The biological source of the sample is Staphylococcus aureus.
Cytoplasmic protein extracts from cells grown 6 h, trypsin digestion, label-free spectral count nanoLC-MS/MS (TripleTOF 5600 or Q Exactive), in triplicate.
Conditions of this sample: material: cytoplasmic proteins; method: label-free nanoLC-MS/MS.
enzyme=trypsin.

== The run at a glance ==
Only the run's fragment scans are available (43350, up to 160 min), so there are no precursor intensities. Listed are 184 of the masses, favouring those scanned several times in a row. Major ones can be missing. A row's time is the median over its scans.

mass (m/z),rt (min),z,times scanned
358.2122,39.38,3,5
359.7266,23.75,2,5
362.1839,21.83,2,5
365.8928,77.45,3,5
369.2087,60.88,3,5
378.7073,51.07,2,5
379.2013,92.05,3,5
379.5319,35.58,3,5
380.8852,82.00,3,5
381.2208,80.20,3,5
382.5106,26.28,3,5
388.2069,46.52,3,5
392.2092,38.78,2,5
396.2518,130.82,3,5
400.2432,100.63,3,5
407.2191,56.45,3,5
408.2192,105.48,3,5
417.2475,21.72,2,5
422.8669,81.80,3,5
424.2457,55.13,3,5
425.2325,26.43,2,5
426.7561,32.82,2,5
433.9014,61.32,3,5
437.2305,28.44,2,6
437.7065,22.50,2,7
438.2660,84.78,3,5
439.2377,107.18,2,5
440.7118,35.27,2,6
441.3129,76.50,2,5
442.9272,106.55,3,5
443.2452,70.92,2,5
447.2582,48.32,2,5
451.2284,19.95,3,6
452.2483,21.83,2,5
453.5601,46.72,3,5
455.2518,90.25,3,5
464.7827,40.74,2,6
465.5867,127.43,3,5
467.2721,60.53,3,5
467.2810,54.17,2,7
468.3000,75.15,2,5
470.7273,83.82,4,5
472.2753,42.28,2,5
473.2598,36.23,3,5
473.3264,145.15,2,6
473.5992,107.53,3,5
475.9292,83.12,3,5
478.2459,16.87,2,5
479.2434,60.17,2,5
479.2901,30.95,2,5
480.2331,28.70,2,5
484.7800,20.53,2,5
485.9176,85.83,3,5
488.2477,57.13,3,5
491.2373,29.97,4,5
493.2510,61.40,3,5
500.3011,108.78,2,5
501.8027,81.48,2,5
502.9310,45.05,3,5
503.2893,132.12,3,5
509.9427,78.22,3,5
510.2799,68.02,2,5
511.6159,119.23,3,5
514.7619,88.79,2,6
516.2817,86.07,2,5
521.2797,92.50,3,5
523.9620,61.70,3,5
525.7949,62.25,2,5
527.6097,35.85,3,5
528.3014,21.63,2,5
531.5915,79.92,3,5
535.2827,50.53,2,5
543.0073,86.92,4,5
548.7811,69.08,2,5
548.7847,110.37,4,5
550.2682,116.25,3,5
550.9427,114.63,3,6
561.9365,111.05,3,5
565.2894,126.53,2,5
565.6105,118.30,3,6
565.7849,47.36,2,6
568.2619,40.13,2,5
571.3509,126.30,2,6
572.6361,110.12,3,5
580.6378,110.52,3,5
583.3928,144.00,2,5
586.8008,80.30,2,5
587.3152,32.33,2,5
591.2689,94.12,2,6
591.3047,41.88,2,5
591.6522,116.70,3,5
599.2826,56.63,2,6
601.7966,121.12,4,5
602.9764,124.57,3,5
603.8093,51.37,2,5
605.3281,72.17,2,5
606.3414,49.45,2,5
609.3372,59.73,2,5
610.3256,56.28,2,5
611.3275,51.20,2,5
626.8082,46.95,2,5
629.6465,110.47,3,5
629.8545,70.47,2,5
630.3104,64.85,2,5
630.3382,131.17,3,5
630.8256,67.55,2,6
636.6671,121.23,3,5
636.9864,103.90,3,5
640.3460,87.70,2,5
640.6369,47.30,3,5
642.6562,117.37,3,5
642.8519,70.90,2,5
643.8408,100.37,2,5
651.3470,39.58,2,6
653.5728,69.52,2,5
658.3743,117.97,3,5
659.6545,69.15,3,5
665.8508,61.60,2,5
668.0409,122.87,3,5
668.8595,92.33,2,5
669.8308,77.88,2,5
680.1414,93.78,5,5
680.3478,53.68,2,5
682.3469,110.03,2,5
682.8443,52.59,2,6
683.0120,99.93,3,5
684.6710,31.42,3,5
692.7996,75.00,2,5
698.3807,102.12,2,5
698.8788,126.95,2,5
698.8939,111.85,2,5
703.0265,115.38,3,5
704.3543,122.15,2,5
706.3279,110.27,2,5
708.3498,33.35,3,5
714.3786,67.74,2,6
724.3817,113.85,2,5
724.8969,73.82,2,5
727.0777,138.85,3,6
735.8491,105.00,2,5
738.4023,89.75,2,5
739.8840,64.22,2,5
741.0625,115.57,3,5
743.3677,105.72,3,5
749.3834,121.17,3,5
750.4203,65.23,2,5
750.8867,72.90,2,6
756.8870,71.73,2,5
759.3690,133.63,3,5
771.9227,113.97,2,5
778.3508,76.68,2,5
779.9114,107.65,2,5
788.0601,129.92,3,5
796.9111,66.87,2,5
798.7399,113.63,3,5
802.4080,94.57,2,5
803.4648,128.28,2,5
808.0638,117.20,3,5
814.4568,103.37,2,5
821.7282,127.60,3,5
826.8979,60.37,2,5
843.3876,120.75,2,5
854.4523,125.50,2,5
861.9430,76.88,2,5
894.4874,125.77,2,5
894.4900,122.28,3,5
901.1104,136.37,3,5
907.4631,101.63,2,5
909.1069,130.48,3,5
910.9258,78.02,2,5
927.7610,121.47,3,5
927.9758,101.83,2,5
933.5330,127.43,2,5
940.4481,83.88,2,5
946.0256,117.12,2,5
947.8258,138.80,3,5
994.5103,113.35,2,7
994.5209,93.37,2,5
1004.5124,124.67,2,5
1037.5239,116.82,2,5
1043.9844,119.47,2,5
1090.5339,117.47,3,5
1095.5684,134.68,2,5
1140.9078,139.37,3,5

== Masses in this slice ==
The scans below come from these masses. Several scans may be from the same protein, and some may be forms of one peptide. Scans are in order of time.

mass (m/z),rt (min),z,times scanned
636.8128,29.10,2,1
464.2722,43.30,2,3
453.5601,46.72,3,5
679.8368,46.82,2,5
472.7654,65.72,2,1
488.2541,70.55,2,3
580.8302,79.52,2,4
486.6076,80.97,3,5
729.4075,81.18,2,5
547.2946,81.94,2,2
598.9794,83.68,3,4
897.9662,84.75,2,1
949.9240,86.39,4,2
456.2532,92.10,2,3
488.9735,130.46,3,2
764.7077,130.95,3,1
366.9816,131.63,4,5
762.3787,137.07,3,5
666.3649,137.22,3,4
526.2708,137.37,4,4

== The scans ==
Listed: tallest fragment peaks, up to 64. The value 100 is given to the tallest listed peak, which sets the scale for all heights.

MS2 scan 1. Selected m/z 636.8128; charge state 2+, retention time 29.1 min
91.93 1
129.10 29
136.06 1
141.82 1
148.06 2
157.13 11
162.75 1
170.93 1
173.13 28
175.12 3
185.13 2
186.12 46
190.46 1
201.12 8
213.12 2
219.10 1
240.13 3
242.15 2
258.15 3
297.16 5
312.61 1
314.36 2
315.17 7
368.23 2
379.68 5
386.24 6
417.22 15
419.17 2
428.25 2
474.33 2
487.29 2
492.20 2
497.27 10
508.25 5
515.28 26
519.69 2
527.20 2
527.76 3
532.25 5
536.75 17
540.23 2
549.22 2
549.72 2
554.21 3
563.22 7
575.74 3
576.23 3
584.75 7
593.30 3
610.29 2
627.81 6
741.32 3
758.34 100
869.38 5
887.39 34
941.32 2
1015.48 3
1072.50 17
Candidate: SLGKEPEDQNR (prob. 0.99)
Fragment matches:
| m/z | ion |
|---|---|
| 758.34 | y_6 |
| 186.12 | internal GK |
| 887.39 | y_7 |
| 173.13 | a_2 |
| 515.28 | b_5 |
| 536.75 | y_9^2 |
| 1072.50 | y_9 |
| 417.22 | y_3 |
| 497.27 | b_5-H2O |
| 201.12 | b_2 |
| 315.17 | internal GKE |
| 386.24 | b_4 |
| 627.81 | precursor-H2O^2 |
| 869.38 | y_7-H2O |
| 379.68 | y_6^2 |
| 297.16 | internal GKE-H2O |
| 508.25 | y_8^2 |
| 532.25 | y_4 |
| 258.15 | b_3 |
| 741.32 | y_6-NH3 |
| 240.13 | b_3-H2O |
| 1015.48 | y_8 |
| 527.76 | y_9-H2O^2 |
| 175.12 | y_1 |
| 593.30 | y_10^2 |
| 487.29 | a_5 |
| 368.23 | b_4-H2O |
| 428.25 | internal LGKE |

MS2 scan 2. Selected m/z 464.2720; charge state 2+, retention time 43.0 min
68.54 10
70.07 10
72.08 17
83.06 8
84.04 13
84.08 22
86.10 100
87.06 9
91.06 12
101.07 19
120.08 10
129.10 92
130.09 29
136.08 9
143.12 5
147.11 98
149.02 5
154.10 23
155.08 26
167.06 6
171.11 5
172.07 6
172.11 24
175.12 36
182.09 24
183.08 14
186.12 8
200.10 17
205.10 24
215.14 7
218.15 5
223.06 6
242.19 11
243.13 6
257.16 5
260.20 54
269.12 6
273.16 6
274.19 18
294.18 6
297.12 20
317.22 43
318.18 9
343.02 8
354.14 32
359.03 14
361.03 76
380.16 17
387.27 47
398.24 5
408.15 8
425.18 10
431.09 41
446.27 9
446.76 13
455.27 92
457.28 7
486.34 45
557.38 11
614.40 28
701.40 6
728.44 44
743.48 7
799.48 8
Candidate: QANGAVLVR (prob. 0.99)
Fragment matches:
| m/z | ion |
|---|---|
| 86.10 | imm(L/I) |
| 455.27 | precursor-H2O^2 |
| 387.27 | y_3 |
| 486.34 | y_4 |
| 728.44 | y_7 |
| 175.12 | y_1 |
| 354.14 | b_4-NH3 |
| 614.40 | y_6 |
| 172.11 | a_2 |
| 182.09 | b_2-H2O |
| 297.12 | b_3-NH3 |
| 101.07 | a_1 |
| 274.19 | y_2 |
| 200.10 | b_2 |
| 72.08 | imm(V) |
| 183.08 | b_2-NH3 |
| 84.04 | imm(Q-NH3) |
| 557.38 | y_5 |
| 425.18 | b_5-NH3 |
| 87.06 | imm(N) |
| 799.48 | y_8 |
| 172.07 | internal NG |
| 257.16 | y_2-NH3 |
| 143.12 | internal AV-CO |
| 171.11 | internal AV |

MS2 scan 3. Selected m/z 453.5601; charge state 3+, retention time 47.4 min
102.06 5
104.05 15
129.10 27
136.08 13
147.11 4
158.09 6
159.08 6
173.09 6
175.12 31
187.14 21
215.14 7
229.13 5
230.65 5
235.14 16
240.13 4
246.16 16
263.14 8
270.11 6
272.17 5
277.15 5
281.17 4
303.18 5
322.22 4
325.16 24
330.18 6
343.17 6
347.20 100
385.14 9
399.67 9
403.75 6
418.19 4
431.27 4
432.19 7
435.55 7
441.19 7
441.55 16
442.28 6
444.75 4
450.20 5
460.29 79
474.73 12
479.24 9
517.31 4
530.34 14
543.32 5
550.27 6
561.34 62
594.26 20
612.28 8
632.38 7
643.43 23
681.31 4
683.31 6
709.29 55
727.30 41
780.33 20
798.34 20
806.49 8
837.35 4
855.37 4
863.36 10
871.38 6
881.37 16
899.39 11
Candidate: EGRPGDDATLTAR (prob. 0.99)
Fragment matches:
| m/z | ion |
|---|---|
| 347.20 | y_3 |
| 460.29 | y_4 |
| 561.34 | y_5 |
| 709.29 | b_7-H2O |
| 727.30 | b_7 |
| 175.12 | y_1 |
| 325.16 | b_3-H2O |
| 187.14 | internal TL-CO |
| 798.34 | b_8 |
| 780.33 | b_8-H2O |
| 594.26 | b_6-H2O |
| 246.16 | y_2 |
| 881.37 | b_9-H2O |
| 899.39 | b_9 |
| 479.24 | b_5-H2O |
| 399.67 | b_8^2 |
| 385.14 | internal PGDD |
| 612.28 | b_6 |
| 215.14 | internal TL |
| 441.19 | b_9-H2O^2 |
| 632.38 | y_6 |
| 330.18 | y_3-NH3 |
| 442.28 | y_4-H2O |
| 158.09 | y_1-NH3 |
| 159.08 | a_2 |
| 173.09 | internal AT |
| 343.17 | b_3 |
| 270.11 | internal PGD |
| 543.32 | y_5-H2O |
| 230.65 | y_4^2 |
| 450.20 | b_9^2 |
| 102.06 | a_1 |
| 229.13 | y_2-NH3 |
| 272.17 | y_5-H2O^2 |
| 281.17 | y_5^2 |

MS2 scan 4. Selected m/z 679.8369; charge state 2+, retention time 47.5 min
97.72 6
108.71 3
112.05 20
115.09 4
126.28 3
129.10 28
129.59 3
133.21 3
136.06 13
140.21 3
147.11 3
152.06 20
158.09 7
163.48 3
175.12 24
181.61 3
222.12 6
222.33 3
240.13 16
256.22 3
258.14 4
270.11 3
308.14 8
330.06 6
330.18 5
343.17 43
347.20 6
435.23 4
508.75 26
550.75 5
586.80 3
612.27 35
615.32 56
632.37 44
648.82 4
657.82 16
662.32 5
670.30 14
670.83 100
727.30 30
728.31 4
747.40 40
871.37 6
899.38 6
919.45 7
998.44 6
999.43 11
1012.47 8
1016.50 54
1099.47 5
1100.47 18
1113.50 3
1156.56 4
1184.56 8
Same neutral mass as scan 3, at another charge and at about the same time. The peaks in common include that scan's b_3, b_6, b_7, b_9, y_1, y_3 and y_6.
Candidate: EGRPGDDATLTAR (prob. 0.99)
Fragment matches:
| m/z | ion |
|---|---|
| 670.83 | precursor-H2O^2 |
| 615.32 | y_12^2 |
| 1016.50 | y_10 |
| 632.37 | y_6 |
| 343.17 | b_3 |
| 747.40 | y_7 |
| 612.27 | b_6 |
| 727.30 | b_7 |
| 508.75 | y_10^2 |
| 175.12 | y_1 |
| 1012.47 | b_10 |
| 1184.56 | b_12 |
| 158.09 | y_1-NH3 |
| 919.45 | y_9 |
| 347.20 | y_3 |
| 899.38 | b_9 |
| 330.18 | y_3-NH3 |
| 1156.56 | a_12 |
| 586.80 | y_11^2 |
| 270.11 | internal PGD |

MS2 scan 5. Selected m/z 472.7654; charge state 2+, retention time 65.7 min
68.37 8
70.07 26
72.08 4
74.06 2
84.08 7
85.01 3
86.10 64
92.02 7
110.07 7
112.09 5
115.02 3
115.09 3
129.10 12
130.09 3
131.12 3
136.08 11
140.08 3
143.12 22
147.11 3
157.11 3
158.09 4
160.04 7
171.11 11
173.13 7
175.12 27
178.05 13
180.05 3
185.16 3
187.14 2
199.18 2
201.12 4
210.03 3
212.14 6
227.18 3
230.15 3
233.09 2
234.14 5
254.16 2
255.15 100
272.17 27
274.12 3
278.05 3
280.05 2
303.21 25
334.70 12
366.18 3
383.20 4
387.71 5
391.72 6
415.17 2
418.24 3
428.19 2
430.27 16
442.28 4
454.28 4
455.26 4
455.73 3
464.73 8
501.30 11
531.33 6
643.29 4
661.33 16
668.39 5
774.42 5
Candidate: GLIC(cam)APVSK (prob. 0.99)
Fragment matches:
| m/z | ion |
|---|---|
| 86.10 | imm(L/I) |
| 70.07 | imm(P) |
| 143.12 | a_2 |
| 430.27 | y_4 |
| 661.33 | y_6 |
| 129.10 | y_1-H2O |
| 171.11 | b_2 |
| 501.30 | y_5 |
| 84.08 | imm(K-NH3) |
| 234.14 | y_2 |
| 774.42 | y_7 |
| 387.71 | y_7^2 |
| 72.08 | imm(V) |
| 147.11 | y_1 |
| 130.09 | y_1-NH3 |
| 428.19 | internal C(cam)APV |
Likely co-fragmented peptide: YNHLDKR [z=2] - y_1 175.12, y_2 303.21, b_3 415.17, y_3 418.24, y_4 531.33, b_5 643.29, y_5 668.39

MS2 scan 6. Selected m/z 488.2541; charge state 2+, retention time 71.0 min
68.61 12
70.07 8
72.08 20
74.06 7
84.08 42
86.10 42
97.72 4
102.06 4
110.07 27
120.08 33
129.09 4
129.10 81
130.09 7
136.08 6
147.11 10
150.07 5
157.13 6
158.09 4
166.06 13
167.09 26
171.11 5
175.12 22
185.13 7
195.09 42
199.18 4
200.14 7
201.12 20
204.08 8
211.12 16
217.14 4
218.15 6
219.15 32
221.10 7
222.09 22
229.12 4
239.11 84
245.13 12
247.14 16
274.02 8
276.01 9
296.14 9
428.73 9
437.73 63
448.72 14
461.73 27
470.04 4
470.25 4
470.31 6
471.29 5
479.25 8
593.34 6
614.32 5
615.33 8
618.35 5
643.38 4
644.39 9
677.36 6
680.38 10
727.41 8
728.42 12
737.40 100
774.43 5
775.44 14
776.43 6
Candidate: THGSGLFTR (prob. 0.99)
Fragment matches:
| m/z | ion |
|---|---|
| 737.40 | y_7 |
| 239.11 | b_2 |
| 437.73 | y_8^2 |
| 86.10 | imm(L/I) |
| 195.09 | internal HG |
| 120.08 | imm(F) |
| 110.07 | imm(H) |
| 167.09 | internal HG-CO |
| 175.12 | y_1 |
| 211.12 | a_2 |
| 680.38 | y_6 |
| 296.14 | b_3 |
| 428.73 | y_8-H2O^2 |
| 479.25 | precursor-H2O^2 |
| 221.10 | b_2-H2O |
| 74.06 | a_1 |
| 593.34 | y_5 |
| 171.11 | internal GL |
| 158.09 | y_1-NH3 |

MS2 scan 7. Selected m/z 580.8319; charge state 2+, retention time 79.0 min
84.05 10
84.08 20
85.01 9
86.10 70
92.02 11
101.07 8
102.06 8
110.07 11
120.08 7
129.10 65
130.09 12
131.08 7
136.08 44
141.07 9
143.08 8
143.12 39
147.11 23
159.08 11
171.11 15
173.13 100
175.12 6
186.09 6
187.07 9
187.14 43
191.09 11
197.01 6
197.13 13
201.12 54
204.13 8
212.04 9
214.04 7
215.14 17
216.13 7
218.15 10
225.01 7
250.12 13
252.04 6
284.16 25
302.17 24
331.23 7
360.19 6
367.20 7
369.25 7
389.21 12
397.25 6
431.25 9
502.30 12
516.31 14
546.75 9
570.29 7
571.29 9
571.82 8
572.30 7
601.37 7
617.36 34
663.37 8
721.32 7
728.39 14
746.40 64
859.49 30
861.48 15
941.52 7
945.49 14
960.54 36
Candidate: SLTIETGQLAK (prob. 0.99)
Fragment matches:
| m/z | ion |
|---|---|
| 173.13 | a_2 |
| 86.10 | imm(L/I) |
| 129.10 | y_1-H2O |
| 746.40 | y_7 |
| 201.12 | b_2 |
| 187.14 | internal LT-CO |
| 960.54 | y_9 |
| 617.36 | y_6 |
| 859.49 | y_8 |
| 284.16 | b_3-H2O |
| 302.17 | b_3 |
| 147.11 | y_1 |
| 84.08 | imm(K-NH3) |
| 215.14 | internal LT |
| 728.39 | y_7-H2O |
| 516.31 | y_5 |
| 197.13 | internal LT-H2O |
| 130.09 | y_1-NH3 |
| 159.08 | internal TG |
| 84.05 | imm(E-H2O) |
| 218.15 | y_2 |
| 141.07 | internal TG-H2O |
| 102.06 | imm(E) |
| 101.07 | imm(Q) |
| 131.08 | internal TG-CO |
| 331.23 | y_3 |
| 397.25 | b_4-H2O |
| 186.09 | internal GQ |

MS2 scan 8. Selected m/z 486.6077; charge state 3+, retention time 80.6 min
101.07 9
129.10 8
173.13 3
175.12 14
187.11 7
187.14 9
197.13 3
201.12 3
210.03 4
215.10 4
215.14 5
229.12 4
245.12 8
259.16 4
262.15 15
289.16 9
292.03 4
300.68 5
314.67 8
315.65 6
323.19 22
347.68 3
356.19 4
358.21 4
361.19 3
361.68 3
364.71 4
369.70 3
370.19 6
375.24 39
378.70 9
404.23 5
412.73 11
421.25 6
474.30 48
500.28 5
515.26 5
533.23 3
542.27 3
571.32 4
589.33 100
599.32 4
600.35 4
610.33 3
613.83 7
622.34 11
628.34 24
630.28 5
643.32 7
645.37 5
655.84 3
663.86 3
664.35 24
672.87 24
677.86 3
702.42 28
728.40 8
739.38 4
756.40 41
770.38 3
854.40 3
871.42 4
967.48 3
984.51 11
Candidate: LTREQQLDVISR (prob. 0.99)
Fragment matches:
| m/z | ion |
|---|---|
| 589.33 | y_5 |
| 474.30 | y_4 |
| 756.40 | b_6 |
| 375.24 | y_3 |
| 702.42 | y_6 |
| 628.34 | b_5 |
| 672.87 | y_11^2 |
| 664.35 | y_11-NH3^2 |
| 262.15 | y_2 |
| 175.12 | y_1 |
| 984.51 | b_8 |
| 622.34 | y_10^2 |
| 101.07 | imm(Q) |
| 187.14 | a_2 |
| 378.70 | b_6^2 |
| 245.12 | y_2-NH3 |
| 728.40 | a_6 |
| 314.67 | b_5^2 |
| 187.11 | internal DV-CO |
| 613.83 | y_10-NH3^2 |
| 370.19 | b_6-NH3^2 |
| 215.14 | b_2 |
| 500.28 | b_4 |
| 515.26 | internal TREQ |
| 600.35 | a_5 |
| 739.38 | b_6-NH3 |
| 358.21 | y_3-NH3 |
| 571.32 | y_5-H2O |
| 229.12 | internal LD |
| 215.10 | internal DV |
| 967.48 | b_8-NH3 |
| 197.13 | b_2-H2O |
| 369.70 | b_6-H2O^2 |
| 201.12 | internal IS |
| 663.86 | y_11-H2O^2 |
| 542.27 | internal REQQ |
| 610.33 | b_5-H2O |
| 173.13 | internal IS-CO |

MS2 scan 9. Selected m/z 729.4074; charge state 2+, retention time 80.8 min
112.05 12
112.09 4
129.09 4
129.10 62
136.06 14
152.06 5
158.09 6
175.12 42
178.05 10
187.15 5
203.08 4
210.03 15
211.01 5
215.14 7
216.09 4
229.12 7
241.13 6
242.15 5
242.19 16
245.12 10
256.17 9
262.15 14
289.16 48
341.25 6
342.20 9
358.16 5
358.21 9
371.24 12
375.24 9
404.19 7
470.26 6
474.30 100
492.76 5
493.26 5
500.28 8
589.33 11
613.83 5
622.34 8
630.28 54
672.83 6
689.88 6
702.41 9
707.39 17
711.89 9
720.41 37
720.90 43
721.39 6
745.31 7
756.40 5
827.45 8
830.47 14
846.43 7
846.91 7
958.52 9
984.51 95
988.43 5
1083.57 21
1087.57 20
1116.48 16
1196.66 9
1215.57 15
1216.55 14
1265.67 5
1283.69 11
The same neutral mass as scan 8, at another charge and at about the same time. Shared peaks include scan 8's b_8, y_1, y_2, y_3, y_4, y_5, y_6 and y_10^2.
Candidate: LTREQQLDVISR (prob. 0.99)
Fragment matches:
| m/z | ion |
|---|---|
| 474.30 | y_4 |
| 984.51 | b_8 |
| 720.90 | precursor-NH3^2 |
| 175.12 | y_1 |
| 720.41 | precursor-H2O^2 |
| 1083.57 | b_9 |
| 1087.57 | y_9 |
| 262.15 | y_2 |
| 830.47 | y_7 |
| 371.24 | b_3 |
| 1283.69 | b_11 |
| 589.33 | y_5 |
| 245.12 | y_2-NH3 |
| 702.41 | y_6 |
| 375.24 | y_3 |
| 358.21 | y_3-NH3 |
| 1196.66 | b_10 |
| 958.52 | y_8 |
| 622.34 | y_10^2 |
| 500.28 | b_4 |
| 229.12 | internal LD |
| 215.14 | b_2 |
| 158.09 | y_1-NH3 |
| 242.15 | internal QL |
| 613.83 | y_10-NH3^2 |
| 493.26 | b_8^2 M+1 |
| 756.40 | b_6 |
| 492.76 | b_8^2 |
| 187.15 | a_2 |
| 1265.67 | b_11-H2O |
| 112.09 | imm(R-NH3) |

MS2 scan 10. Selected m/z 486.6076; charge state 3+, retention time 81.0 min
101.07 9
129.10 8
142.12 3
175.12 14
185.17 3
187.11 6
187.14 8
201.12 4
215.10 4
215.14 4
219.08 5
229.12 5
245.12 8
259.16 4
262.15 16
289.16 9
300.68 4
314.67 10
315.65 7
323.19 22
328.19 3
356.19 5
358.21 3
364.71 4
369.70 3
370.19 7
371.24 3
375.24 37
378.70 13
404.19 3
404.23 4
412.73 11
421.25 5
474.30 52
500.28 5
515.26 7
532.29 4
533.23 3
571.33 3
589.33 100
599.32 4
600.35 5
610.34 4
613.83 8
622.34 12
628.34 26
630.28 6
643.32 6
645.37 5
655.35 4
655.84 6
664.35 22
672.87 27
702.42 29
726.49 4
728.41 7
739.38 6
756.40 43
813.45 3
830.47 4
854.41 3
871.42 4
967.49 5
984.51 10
Same precursor as scan 8 and at about the same time. The peaks in common include that scan's y_1, y_2, y_3, y_4, y_5, y_6, y_10^2 and y_11^2.
Candidate: LTREQQLDVISR (prob. 0.99)
Fragment matches:
| m/z | ion |
|---|---|
| 589.33 | y_5 |
| 474.30 | y_4 |
| 756.40 | b_6 |
| 375.24 | y_3 |
| 702.42 | y_6 |
| 672.87 | y_11^2 |
| 628.34 | b_5 |
| 664.35 | y_11-NH3^2 |
| 262.15 | y_2 |
| 175.12 | y_1 |
| 378.70 | b_6^2 |
| 622.34 | y_10^2 |
| 314.67 | b_5^2 |
| 984.51 | b_8 |
| 101.07 | imm(Q) |
| 245.12 | y_2-NH3 |
| 613.83 | y_10-NH3^2 |
| 187.14 | a_2 |
| 515.26 | internal TREQ |
| 728.41 | a_6 |
| 370.19 | b_6-NH3^2 |
| 739.38 | b_6-NH3 |
| 187.11 | internal DV-CO |
| 600.35 | a_5 |
| 229.12 | internal LD |
| 967.49 | b_8-NH3 |
| 500.28 | b_4 |
| 215.14 | b_2 |
| 201.12 | internal IS |
| 830.47 | y_7 |
| 215.10 | internal DV |
| 610.34 | b_5-H2O |
| 571.33 | y_5-H2O |
| 813.45 | y_7-NH3 |
| 358.21 | y_3-NH3 |
| 371.24 | b_3 |
| 328.19 | internal LDV |
| 369.70 | b_6-H2O^2 |

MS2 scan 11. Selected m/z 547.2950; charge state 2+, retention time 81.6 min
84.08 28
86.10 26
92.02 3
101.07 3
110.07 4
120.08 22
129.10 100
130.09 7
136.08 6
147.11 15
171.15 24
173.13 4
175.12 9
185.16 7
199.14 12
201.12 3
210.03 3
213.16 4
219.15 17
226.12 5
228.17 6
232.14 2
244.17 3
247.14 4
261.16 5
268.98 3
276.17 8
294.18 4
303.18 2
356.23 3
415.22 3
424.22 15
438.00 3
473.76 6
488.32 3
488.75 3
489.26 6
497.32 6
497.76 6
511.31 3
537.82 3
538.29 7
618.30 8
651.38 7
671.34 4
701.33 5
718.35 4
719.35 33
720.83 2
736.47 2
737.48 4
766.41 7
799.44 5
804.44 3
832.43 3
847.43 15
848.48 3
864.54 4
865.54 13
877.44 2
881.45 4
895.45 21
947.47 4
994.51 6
Candidate: VFKTEWAGR (prob. 0.99)
Fragment matches:
| m/z | ion |
|---|---|
| 719.35 | y_6 |
| 84.08 | imm(K-NH3) |
| 120.08 | imm(F) |
| 219.15 | a_2 |
| 424.22 | y_7^2 |
| 175.12 | y_1 |
| 618.30 | y_5 |
| 489.26 | y_4 |
| 497.76 | y_8^2 |
| 994.51 | y_8 |
| 701.33 | y_6-H2O |
| 247.14 | b_2 |
| 488.75 | y_8-H2O^2 |
| 415.22 | y_7-H2O^2 |
| 232.14 | y_2 |
| 303.18 | y_3 |

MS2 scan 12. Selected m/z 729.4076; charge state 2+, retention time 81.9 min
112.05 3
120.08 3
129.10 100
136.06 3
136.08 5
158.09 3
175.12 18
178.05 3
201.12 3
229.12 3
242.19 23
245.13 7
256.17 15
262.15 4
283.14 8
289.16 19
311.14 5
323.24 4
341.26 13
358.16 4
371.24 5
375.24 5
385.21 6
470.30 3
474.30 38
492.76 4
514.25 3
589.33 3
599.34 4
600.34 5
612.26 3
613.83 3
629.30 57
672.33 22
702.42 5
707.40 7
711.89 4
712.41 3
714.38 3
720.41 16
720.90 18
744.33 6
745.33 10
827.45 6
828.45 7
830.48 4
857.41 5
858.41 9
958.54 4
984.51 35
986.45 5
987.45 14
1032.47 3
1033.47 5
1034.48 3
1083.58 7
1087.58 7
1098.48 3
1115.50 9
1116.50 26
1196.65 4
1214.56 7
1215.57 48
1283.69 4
Same neutral mass as scan 10, in a different charge state. Recurring here: that scan's b_8, y_1, y_2, y_3, y_4, y_5, y_6 and y_7.
Candidate: LTREQQLDVISR (prob. 0.99)
Fragment matches:
| m/z | ion |
|---|---|
| 474.30 | y_4 |
| 984.51 | b_8 |
| 720.90 | precursor-NH3^2 |
| 175.12 | y_1 |
| 720.41 | precursor-H2O^2 |
| 1083.58 | b_9 |
| 1087.58 | y_9 |
| 245.13 | y_2-NH3 |
| 702.42 | y_6 |
| 371.24 | b_3 |
| 375.24 | y_3 |
| 1283.69 | b_11 |
| 262.15 | y_2 |
| 1196.65 | b_10 |
| 492.76 | b_8^2 |
| 830.48 | y_7 |
| 958.54 | y_8 |
| 589.33 | y_5 |
| 158.09 | y_1-NH3 |
| 613.83 | y_10-NH3^2 |
Likely co-fragmented peptide: IKVEELDPENNR [z=2] - b_2 242.19, y_2 289.16, b_3 341.26, b_4 470.30, b_5 599.34, y_5 629.30, y_6 744.33, b_7 827.45, y_7 857.41, y_8 986.45, y_9 1115.50, y_10 1214.56

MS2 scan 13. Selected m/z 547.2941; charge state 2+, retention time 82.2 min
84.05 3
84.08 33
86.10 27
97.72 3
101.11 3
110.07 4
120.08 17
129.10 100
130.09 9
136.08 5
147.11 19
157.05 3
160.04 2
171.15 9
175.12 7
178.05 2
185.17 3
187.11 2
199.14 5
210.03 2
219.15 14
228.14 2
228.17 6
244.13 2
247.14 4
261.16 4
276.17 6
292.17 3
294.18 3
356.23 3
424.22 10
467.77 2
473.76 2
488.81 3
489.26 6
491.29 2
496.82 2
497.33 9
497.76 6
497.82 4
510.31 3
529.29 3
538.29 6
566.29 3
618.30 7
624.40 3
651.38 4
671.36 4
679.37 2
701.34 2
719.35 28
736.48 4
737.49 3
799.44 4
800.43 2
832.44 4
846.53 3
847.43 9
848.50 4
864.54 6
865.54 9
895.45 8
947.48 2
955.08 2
Same precursor as scan 11. The peaks in common include scan 11's b_2, y_1, y_4, y_5, y_6, y_7^2 and y_8^2.
Candidate: VFKTEWAGR (prob. 0.99)
Fragment matches:
| m/z | ion |
|---|---|
| 84.08 | imm(K-NH3) |
| 719.35 | y_6 |
| 120.08 | imm(F) |
| 219.15 | a_2 |
| 424.22 | y_7^2 |
| 618.30 | y_5 |
| 175.12 | y_1 |
| 489.26 | y_4 |
| 497.76 | y_8^2 |
| 247.14 | b_2 |
| 84.05 | imm(E-H2O) |
| 101.11 | imm(K) |

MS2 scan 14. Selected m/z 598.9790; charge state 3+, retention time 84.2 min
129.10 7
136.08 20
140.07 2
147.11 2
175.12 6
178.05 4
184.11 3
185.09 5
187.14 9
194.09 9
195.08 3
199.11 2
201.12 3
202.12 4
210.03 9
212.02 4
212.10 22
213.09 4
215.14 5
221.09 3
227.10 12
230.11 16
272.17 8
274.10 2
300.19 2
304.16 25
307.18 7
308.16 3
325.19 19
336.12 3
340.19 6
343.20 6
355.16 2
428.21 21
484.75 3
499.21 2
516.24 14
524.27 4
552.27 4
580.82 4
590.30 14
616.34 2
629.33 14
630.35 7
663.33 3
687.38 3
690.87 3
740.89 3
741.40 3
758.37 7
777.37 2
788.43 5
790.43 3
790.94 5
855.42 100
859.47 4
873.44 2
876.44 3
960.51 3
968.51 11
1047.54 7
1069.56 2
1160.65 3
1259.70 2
Candidate: YGDTVVLSTATASKEPR (prob. 0.99)
Fragment matches:
| m/z | ion |
|---|---|
| 136.08 | imm(Y) |
| 272.17 | y_2 |
| 630.35 | y_12^2 |
| 1047.54 | y_10 |
| 175.12 | y_1 |
| 788.43 | y_7 |
| 524.27 | y_10^2 |
| 580.82 | y_11^2 |
| 859.47 | y_8 |
| 960.51 | y_9 |
| 336.12 | b_3 |
| 221.09 | b_2 |
| 687.38 | y_6 |
| 616.34 | y_5 |
| 1259.70 | y_12 |
Likely co-fragmented peptide: QTIPELPDER [z=2] - b_2 230.11, y_2 304.16, b_3 343.20, y_4 516.24, y_5 629.33, y_6 758.37, y_7 855.42, y_8 968.51, y_9 1069.56

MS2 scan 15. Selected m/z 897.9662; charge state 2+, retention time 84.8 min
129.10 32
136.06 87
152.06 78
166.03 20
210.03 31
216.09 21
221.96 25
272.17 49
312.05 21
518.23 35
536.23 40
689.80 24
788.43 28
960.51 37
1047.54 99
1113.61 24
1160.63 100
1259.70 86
The same neutral mass as scan 14, in a different charge state. Shared peaks include that scan's y_2, y_7, y_9, y_10 and y_12.
Candidate: YGDTVVLSTATASKEPR (prob. 0.90)
Fragment matches:
| m/z | ion |
|---|---|
| 1160.63 | y_11 |
| 1047.54 | y_10 |
| 1259.70 | y_12 |
| 272.17 | y_2 |
| 536.23 | b_5 |
| 960.51 | y_9 |
| 518.23 | b_5-H2O |
| 788.43 | y_7 |

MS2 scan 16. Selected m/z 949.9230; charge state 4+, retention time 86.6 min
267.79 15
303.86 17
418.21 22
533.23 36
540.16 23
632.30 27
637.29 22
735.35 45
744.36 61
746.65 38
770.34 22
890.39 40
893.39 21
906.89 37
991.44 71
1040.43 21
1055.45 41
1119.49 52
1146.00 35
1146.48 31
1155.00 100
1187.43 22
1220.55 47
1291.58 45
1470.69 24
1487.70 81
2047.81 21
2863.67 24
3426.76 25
Candidate: none found
Some peaks fit a peptide that may have been co-isolated: GHDDDSSSKEEPAKEEAPAEQAPVATQTEEVDENR [z=4] - y_3 418.21, y_4 533.23, y_5 632.30, y_8 991.44, y_9 1119.49, y_10 1220.55, y_11 1291.58, y_13 1487.70

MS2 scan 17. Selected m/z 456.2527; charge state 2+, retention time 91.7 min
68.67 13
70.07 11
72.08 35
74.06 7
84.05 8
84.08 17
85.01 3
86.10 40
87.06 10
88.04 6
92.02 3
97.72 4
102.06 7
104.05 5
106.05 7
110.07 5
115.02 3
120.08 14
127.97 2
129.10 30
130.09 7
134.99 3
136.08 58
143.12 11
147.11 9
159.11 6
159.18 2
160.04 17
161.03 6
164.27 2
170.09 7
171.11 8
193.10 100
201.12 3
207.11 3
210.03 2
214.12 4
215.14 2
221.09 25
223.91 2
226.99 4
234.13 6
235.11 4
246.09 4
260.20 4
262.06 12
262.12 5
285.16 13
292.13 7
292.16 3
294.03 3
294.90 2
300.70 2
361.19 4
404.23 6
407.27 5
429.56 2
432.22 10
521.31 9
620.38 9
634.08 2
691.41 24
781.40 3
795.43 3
Candidate: GYAVNFIK (prob. 0.99)
Fragment matches:
| m/z | ion |
|---|---|
| 193.10 | a_2 |
| 136.08 | imm(Y) |
| 86.10 | imm(L/I) |
| 72.08 | imm(V) |
| 129.10 | y_1-H2O |
| 221.09 | b_2 |
| 691.41 | y_6 |
| 84.08 | imm(K-NH3) |
| 120.08 | imm(F) |
| 285.16 | internal AVN |
| 143.12 | internal AV-CO |
| 432.22 | internal AVNF |
| 87.06 | imm(N) |
| 147.11 | y_1 |
| 620.38 | y_5 |
| 521.31 | y_4 |
| 171.11 | internal AV |
| 292.13 | b_3 |
| 130.09 | y_1-NH3 |
| 234.13 | internal NF-CO |
| 407.27 | y_3 |
| 262.12 | internal NF |
| 260.20 | y_2 |
| 214.12 | internal VN |
| 361.19 | internal VNF |
| 235.11 | internal YA |
| 207.11 | internal YA-CO |

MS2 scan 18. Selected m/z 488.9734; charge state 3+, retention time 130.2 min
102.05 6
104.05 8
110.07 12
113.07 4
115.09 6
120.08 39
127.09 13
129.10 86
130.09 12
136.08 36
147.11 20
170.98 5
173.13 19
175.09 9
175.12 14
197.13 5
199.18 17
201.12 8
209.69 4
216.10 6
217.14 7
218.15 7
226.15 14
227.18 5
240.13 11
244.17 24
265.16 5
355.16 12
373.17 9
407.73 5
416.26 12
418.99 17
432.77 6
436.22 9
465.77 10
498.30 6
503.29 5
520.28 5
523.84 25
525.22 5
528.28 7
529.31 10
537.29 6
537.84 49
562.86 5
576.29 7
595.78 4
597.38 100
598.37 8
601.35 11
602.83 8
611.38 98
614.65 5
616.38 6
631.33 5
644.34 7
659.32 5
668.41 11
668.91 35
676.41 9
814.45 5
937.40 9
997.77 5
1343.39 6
Candidate: LIDRPIRPLFPK (prob. 0.99)
Fragment matches:
| m/z | ion |
|---|---|
| 611.38 | b_10^2 |
| 129.10 | y_1-H2O |
| 537.84 | b_9^2 |
| 120.08 | imm(F) |
| 244.17 | y_2 |
| 147.11 | y_1 |
| 199.18 | a_2 |
| 226.15 | y_2-H2O |
| 130.09 | y_1-NH3 |
| 676.41 | y_11^2 |
| 498.30 | b_4 |
| 432.77 | b_7^2 |
| 227.18 | b_2 |

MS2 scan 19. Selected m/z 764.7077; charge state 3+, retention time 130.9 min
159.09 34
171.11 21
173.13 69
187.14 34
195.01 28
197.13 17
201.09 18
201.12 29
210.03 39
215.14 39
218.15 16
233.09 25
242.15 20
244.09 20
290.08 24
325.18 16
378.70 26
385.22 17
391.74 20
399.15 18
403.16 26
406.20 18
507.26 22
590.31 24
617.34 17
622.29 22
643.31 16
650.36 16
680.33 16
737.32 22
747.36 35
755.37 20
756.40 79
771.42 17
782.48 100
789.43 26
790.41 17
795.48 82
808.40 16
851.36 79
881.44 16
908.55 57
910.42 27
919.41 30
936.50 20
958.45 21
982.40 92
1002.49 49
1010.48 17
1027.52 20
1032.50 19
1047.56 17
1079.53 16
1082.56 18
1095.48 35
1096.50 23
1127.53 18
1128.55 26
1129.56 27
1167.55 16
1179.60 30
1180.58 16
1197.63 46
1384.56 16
Candidate: LTGAKPAGVIC(cam)EIMNDDGTMAK (prob. 0.90)
Fragment matches:
| m/z | ion |
|---|---|
| 982.40 | y_9 |
| 795.48 | b_9 |
| 851.36 | y_8 |
| 908.55 | b_10 |
| 1002.49 | y_19-NH3^2 |
| 1197.63 | b_12 |
| 215.14 | b_2 |
| 1095.48 | y_10 |
| 187.14 | a_2 |
| 1179.60 | b_12-H2O |
| 201.12 | y_2-NH3 |
| 403.16 | internal IC(cam)E |
| 590.31 | b_12-H2O^2 |
| 507.26 | y_5 |
| 622.29 | y_6 |
| 737.32 | y_7 |
| 197.13 | b_2-H2O |
| 1180.58 | b_12-NH3 |
| 218.15 | y_2 |
| 325.18 | b_4-H2O |
| 1384.56 | y_12 |

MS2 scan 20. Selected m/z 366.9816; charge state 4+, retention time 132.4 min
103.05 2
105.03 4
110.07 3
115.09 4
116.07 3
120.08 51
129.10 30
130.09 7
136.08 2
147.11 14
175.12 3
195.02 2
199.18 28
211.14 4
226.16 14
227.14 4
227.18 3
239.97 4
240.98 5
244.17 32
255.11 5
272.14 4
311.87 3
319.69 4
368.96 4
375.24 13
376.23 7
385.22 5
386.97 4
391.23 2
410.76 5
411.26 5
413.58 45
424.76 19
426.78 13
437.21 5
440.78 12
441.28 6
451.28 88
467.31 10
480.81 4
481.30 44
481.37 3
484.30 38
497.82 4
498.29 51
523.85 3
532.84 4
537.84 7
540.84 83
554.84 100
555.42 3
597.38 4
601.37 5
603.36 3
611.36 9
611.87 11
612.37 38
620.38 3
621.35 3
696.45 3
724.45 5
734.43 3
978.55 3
Same neutral mass as scan 18, at another charge, but 2 min later. Recurring here: that scan's b_2, b_9^2, y_1 and y_2.
Candidate: LIDRPIRPLFPK (prob. 0.98)
Fragment matches:
| m/z | ion |
|---|---|
| 451.28 | y_11^3 |
| 120.08 | imm(F) |
| 413.58 | y_10^3 |
| 481.30 | b_8^2 |
| 244.17 | y_2 |
| 129.10 | y_1-H2O |
| 199.18 | a_2 |
| 226.16 | y_2-H2O |
| 147.11 | y_1 |
| 375.24 | y_9^3 |
| 611.36 | y_10-NH3^2 |
| 130.09 | y_1-NH3 |
| 537.84 | b_9^2 |
| 385.22 | internal IDR |
| 601.37 | y_5 |
| 724.45 | internal PIRPLF |
| 227.14 | y_2-NH3 |
| 211.14 | internal PI |
| 272.14 | internal DR |
| 227.18 | b_2 |
| 391.23 | y_3 |

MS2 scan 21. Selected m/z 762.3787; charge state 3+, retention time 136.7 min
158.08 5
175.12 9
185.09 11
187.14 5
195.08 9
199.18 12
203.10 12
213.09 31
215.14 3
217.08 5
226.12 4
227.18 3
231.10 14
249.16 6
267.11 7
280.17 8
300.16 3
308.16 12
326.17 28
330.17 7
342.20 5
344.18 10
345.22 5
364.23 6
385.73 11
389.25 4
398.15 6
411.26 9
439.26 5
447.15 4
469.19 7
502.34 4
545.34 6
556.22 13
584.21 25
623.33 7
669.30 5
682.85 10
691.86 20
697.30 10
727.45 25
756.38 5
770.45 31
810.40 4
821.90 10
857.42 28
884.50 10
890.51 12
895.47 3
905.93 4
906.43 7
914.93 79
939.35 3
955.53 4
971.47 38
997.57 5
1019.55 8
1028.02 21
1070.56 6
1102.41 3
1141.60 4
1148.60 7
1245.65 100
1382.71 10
Candidate: ETLIDAMEHPEEYPQLTIR (prob. 0.99)
Fragment matches:
| m/z | ion |
|---|---|
| 1245.65 | y_10 |
| 914.93 | y_15^2 |
| 971.47 | y_16^2 |
| 213.09 | b_2-H2O |
| 857.42 | y_14^2 |
| 326.17 | b_3-H2O |
| 727.45 | y_6 |
| 1028.02 | y_17^2 |
| 691.86 | y_11^2 |
| 231.10 | b_2 |
| 199.18 | internal LI-CO |
| 203.10 | a_2 |
| 890.51 | y_7 |
| 682.85 | y_11-H2O^2 |
| 344.18 | b_3 |
| 821.90 | y_13^2 |
| 1382.71 | y_11 |
| 175.12 | y_1 |
| 1019.55 | y_8 |
| 267.11 | internal EH |
| 623.33 | y_10^2 |
| 469.19 | internal AMEH |
| 1148.60 | y_9 |
| 906.43 | y_15-NH3^2 |
| 398.15 | internal MEH |
| 364.23 | y_6^2 |
| 187.14 | internal TL-CO |
| 439.26 | b_4-H2O |
| 756.38 | y_12^2 |
| 342.20 | internal LID |
| 226.12 | internal PQ |
| 905.93 | y_15-H2O^2 |
| 502.34 | y_4 |
| 447.15 | internal DAME |
| 389.25 | y_3 |
| 300.16 | internal IDA |
| 227.18 | internal LI |
| 215.14 | internal TL |

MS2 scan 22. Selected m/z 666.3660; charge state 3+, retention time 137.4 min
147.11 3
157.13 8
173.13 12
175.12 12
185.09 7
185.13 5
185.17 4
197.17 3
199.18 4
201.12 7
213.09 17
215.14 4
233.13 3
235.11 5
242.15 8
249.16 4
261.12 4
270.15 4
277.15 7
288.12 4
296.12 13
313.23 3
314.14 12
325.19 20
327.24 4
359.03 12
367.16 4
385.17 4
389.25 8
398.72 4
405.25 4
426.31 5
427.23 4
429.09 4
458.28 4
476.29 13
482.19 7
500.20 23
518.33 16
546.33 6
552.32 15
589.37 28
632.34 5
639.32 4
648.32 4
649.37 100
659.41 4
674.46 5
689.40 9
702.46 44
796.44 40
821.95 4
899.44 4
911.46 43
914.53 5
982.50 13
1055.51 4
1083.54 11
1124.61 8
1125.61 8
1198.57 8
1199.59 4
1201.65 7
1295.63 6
Candidate: ALKYIIPDTADFPYTIR (prob. 0.99)
Fragment matches:
| m/z | ion |
|---|---|
| 649.37 | y_5 |
| 702.46 | b_6 |
| 911.46 | y_7 |
| 796.44 | y_6 |
| 589.37 | b_5 |
| 500.20 | internal PDTAD |
| 325.19 | y_5^2 |
| 213.09 | internal PD |
| 518.33 | internal LKYI |
| 552.32 | y_4 |
| 476.29 | b_4 |
| 982.50 | y_8 |
| 296.12 | internal PDT-H2O |
| 175.12 | y_1 |
| 314.14 | internal PDT |
| 1083.54 | y_9 |
| 389.25 | y_3 |
| 157.13 | a_2 |
| 1198.57 | y_10 |
| 1201.65 | b_11 |
| 185.09 | internal PD-CO |
| 277.15 | internal YI |
| 1295.63 | y_11 |
| 185.13 | b_2 |
| 674.46 | a_6 |
| 632.34 | y_5-NH3 |
| 914.53 | b_8 |
| 405.25 | internal LKY |
| 288.12 | internal DTA |
| 215.14 | internal TI |
| 385.17 | internal PDTA |
| 639.32 | y_11-H2O^2 |
| 648.32 | y_11^2 |
| 261.12 | internal PY |
| 249.16 | internal YI-CO |
| 398.72 | y_6^2 |
| 458.28 | b_4-H2O |
| 313.23 | b_3 |
| 233.13 | internal PY-CO |

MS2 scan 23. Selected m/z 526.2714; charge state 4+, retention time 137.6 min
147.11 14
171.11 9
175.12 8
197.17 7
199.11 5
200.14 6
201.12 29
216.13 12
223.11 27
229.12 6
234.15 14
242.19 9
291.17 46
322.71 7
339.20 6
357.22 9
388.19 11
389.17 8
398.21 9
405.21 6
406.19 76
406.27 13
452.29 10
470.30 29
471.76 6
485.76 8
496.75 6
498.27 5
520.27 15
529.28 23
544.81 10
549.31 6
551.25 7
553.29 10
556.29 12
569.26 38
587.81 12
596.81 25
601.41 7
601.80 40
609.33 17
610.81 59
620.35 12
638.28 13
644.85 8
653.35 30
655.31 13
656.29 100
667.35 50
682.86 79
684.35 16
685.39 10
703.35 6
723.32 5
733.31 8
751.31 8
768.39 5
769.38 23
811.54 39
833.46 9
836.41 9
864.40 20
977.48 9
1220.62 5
Candidate: unknown

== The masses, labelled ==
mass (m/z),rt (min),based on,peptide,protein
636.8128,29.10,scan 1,SLGKEPEDQNR,pflB
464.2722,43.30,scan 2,QANGAVLVR,pnp
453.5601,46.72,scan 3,EGRPGDDATLTAR,pnp
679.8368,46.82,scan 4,EGRPGDDATLTAR,pnp
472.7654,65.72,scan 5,GLIC(cam)APVSK,ribBA
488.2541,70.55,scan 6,THGSGLFTR,pnp
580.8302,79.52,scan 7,SLTIETGQLAK,pnp
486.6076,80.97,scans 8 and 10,LTREQQLDVISR,pflB
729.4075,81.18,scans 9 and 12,LTREQQLDVISR,pflB
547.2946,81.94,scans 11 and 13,VFKTEWAGR,pnp
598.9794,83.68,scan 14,YGDTVVLSTATASKEPR,pnp
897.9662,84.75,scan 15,YGDTVVLSTATASKEPR,pnp
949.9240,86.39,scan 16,no label,-
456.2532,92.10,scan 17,GYAVNFIK,pflB
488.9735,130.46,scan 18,LIDRPIRPLFPK,pnp
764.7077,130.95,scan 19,LTGAKPAGVIC(cam)EIMNDDGTMAK,ribBA
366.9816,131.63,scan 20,LIDRPIRPLFPK,pnp
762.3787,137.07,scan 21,ETLIDAMEHPEEYPQLTIR,pflB
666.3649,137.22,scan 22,ALKYIIPDTADFPYTIR,pnp
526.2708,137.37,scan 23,no label,-

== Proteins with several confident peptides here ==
- Scans 1, 8, 9, 10, 12, 17 and 21: 4 peptides of Formate acetyltransferase (pflB, Q99WZ7). These scans cover residues 668-678, 703-721 and 724-743 of its 749 residues.
- Scans 2, 3, 4, 6, 7, 11, 13, 14, 15, 18, 20 and 22: 8 peptides of Polyribonucleotide nucleotidyltransferase (pnp, Q99UJ8). These scans cover residues 7-52, 81-105, 341-349 and 414-430 of its 698 residues.
- Scans 5 and 19: 2 peptides of Riboflavin biosynthesis protein RibBA (ribBA, Q99TA0). These scans cover residues 54-62 and 152-173 of its 393 residues.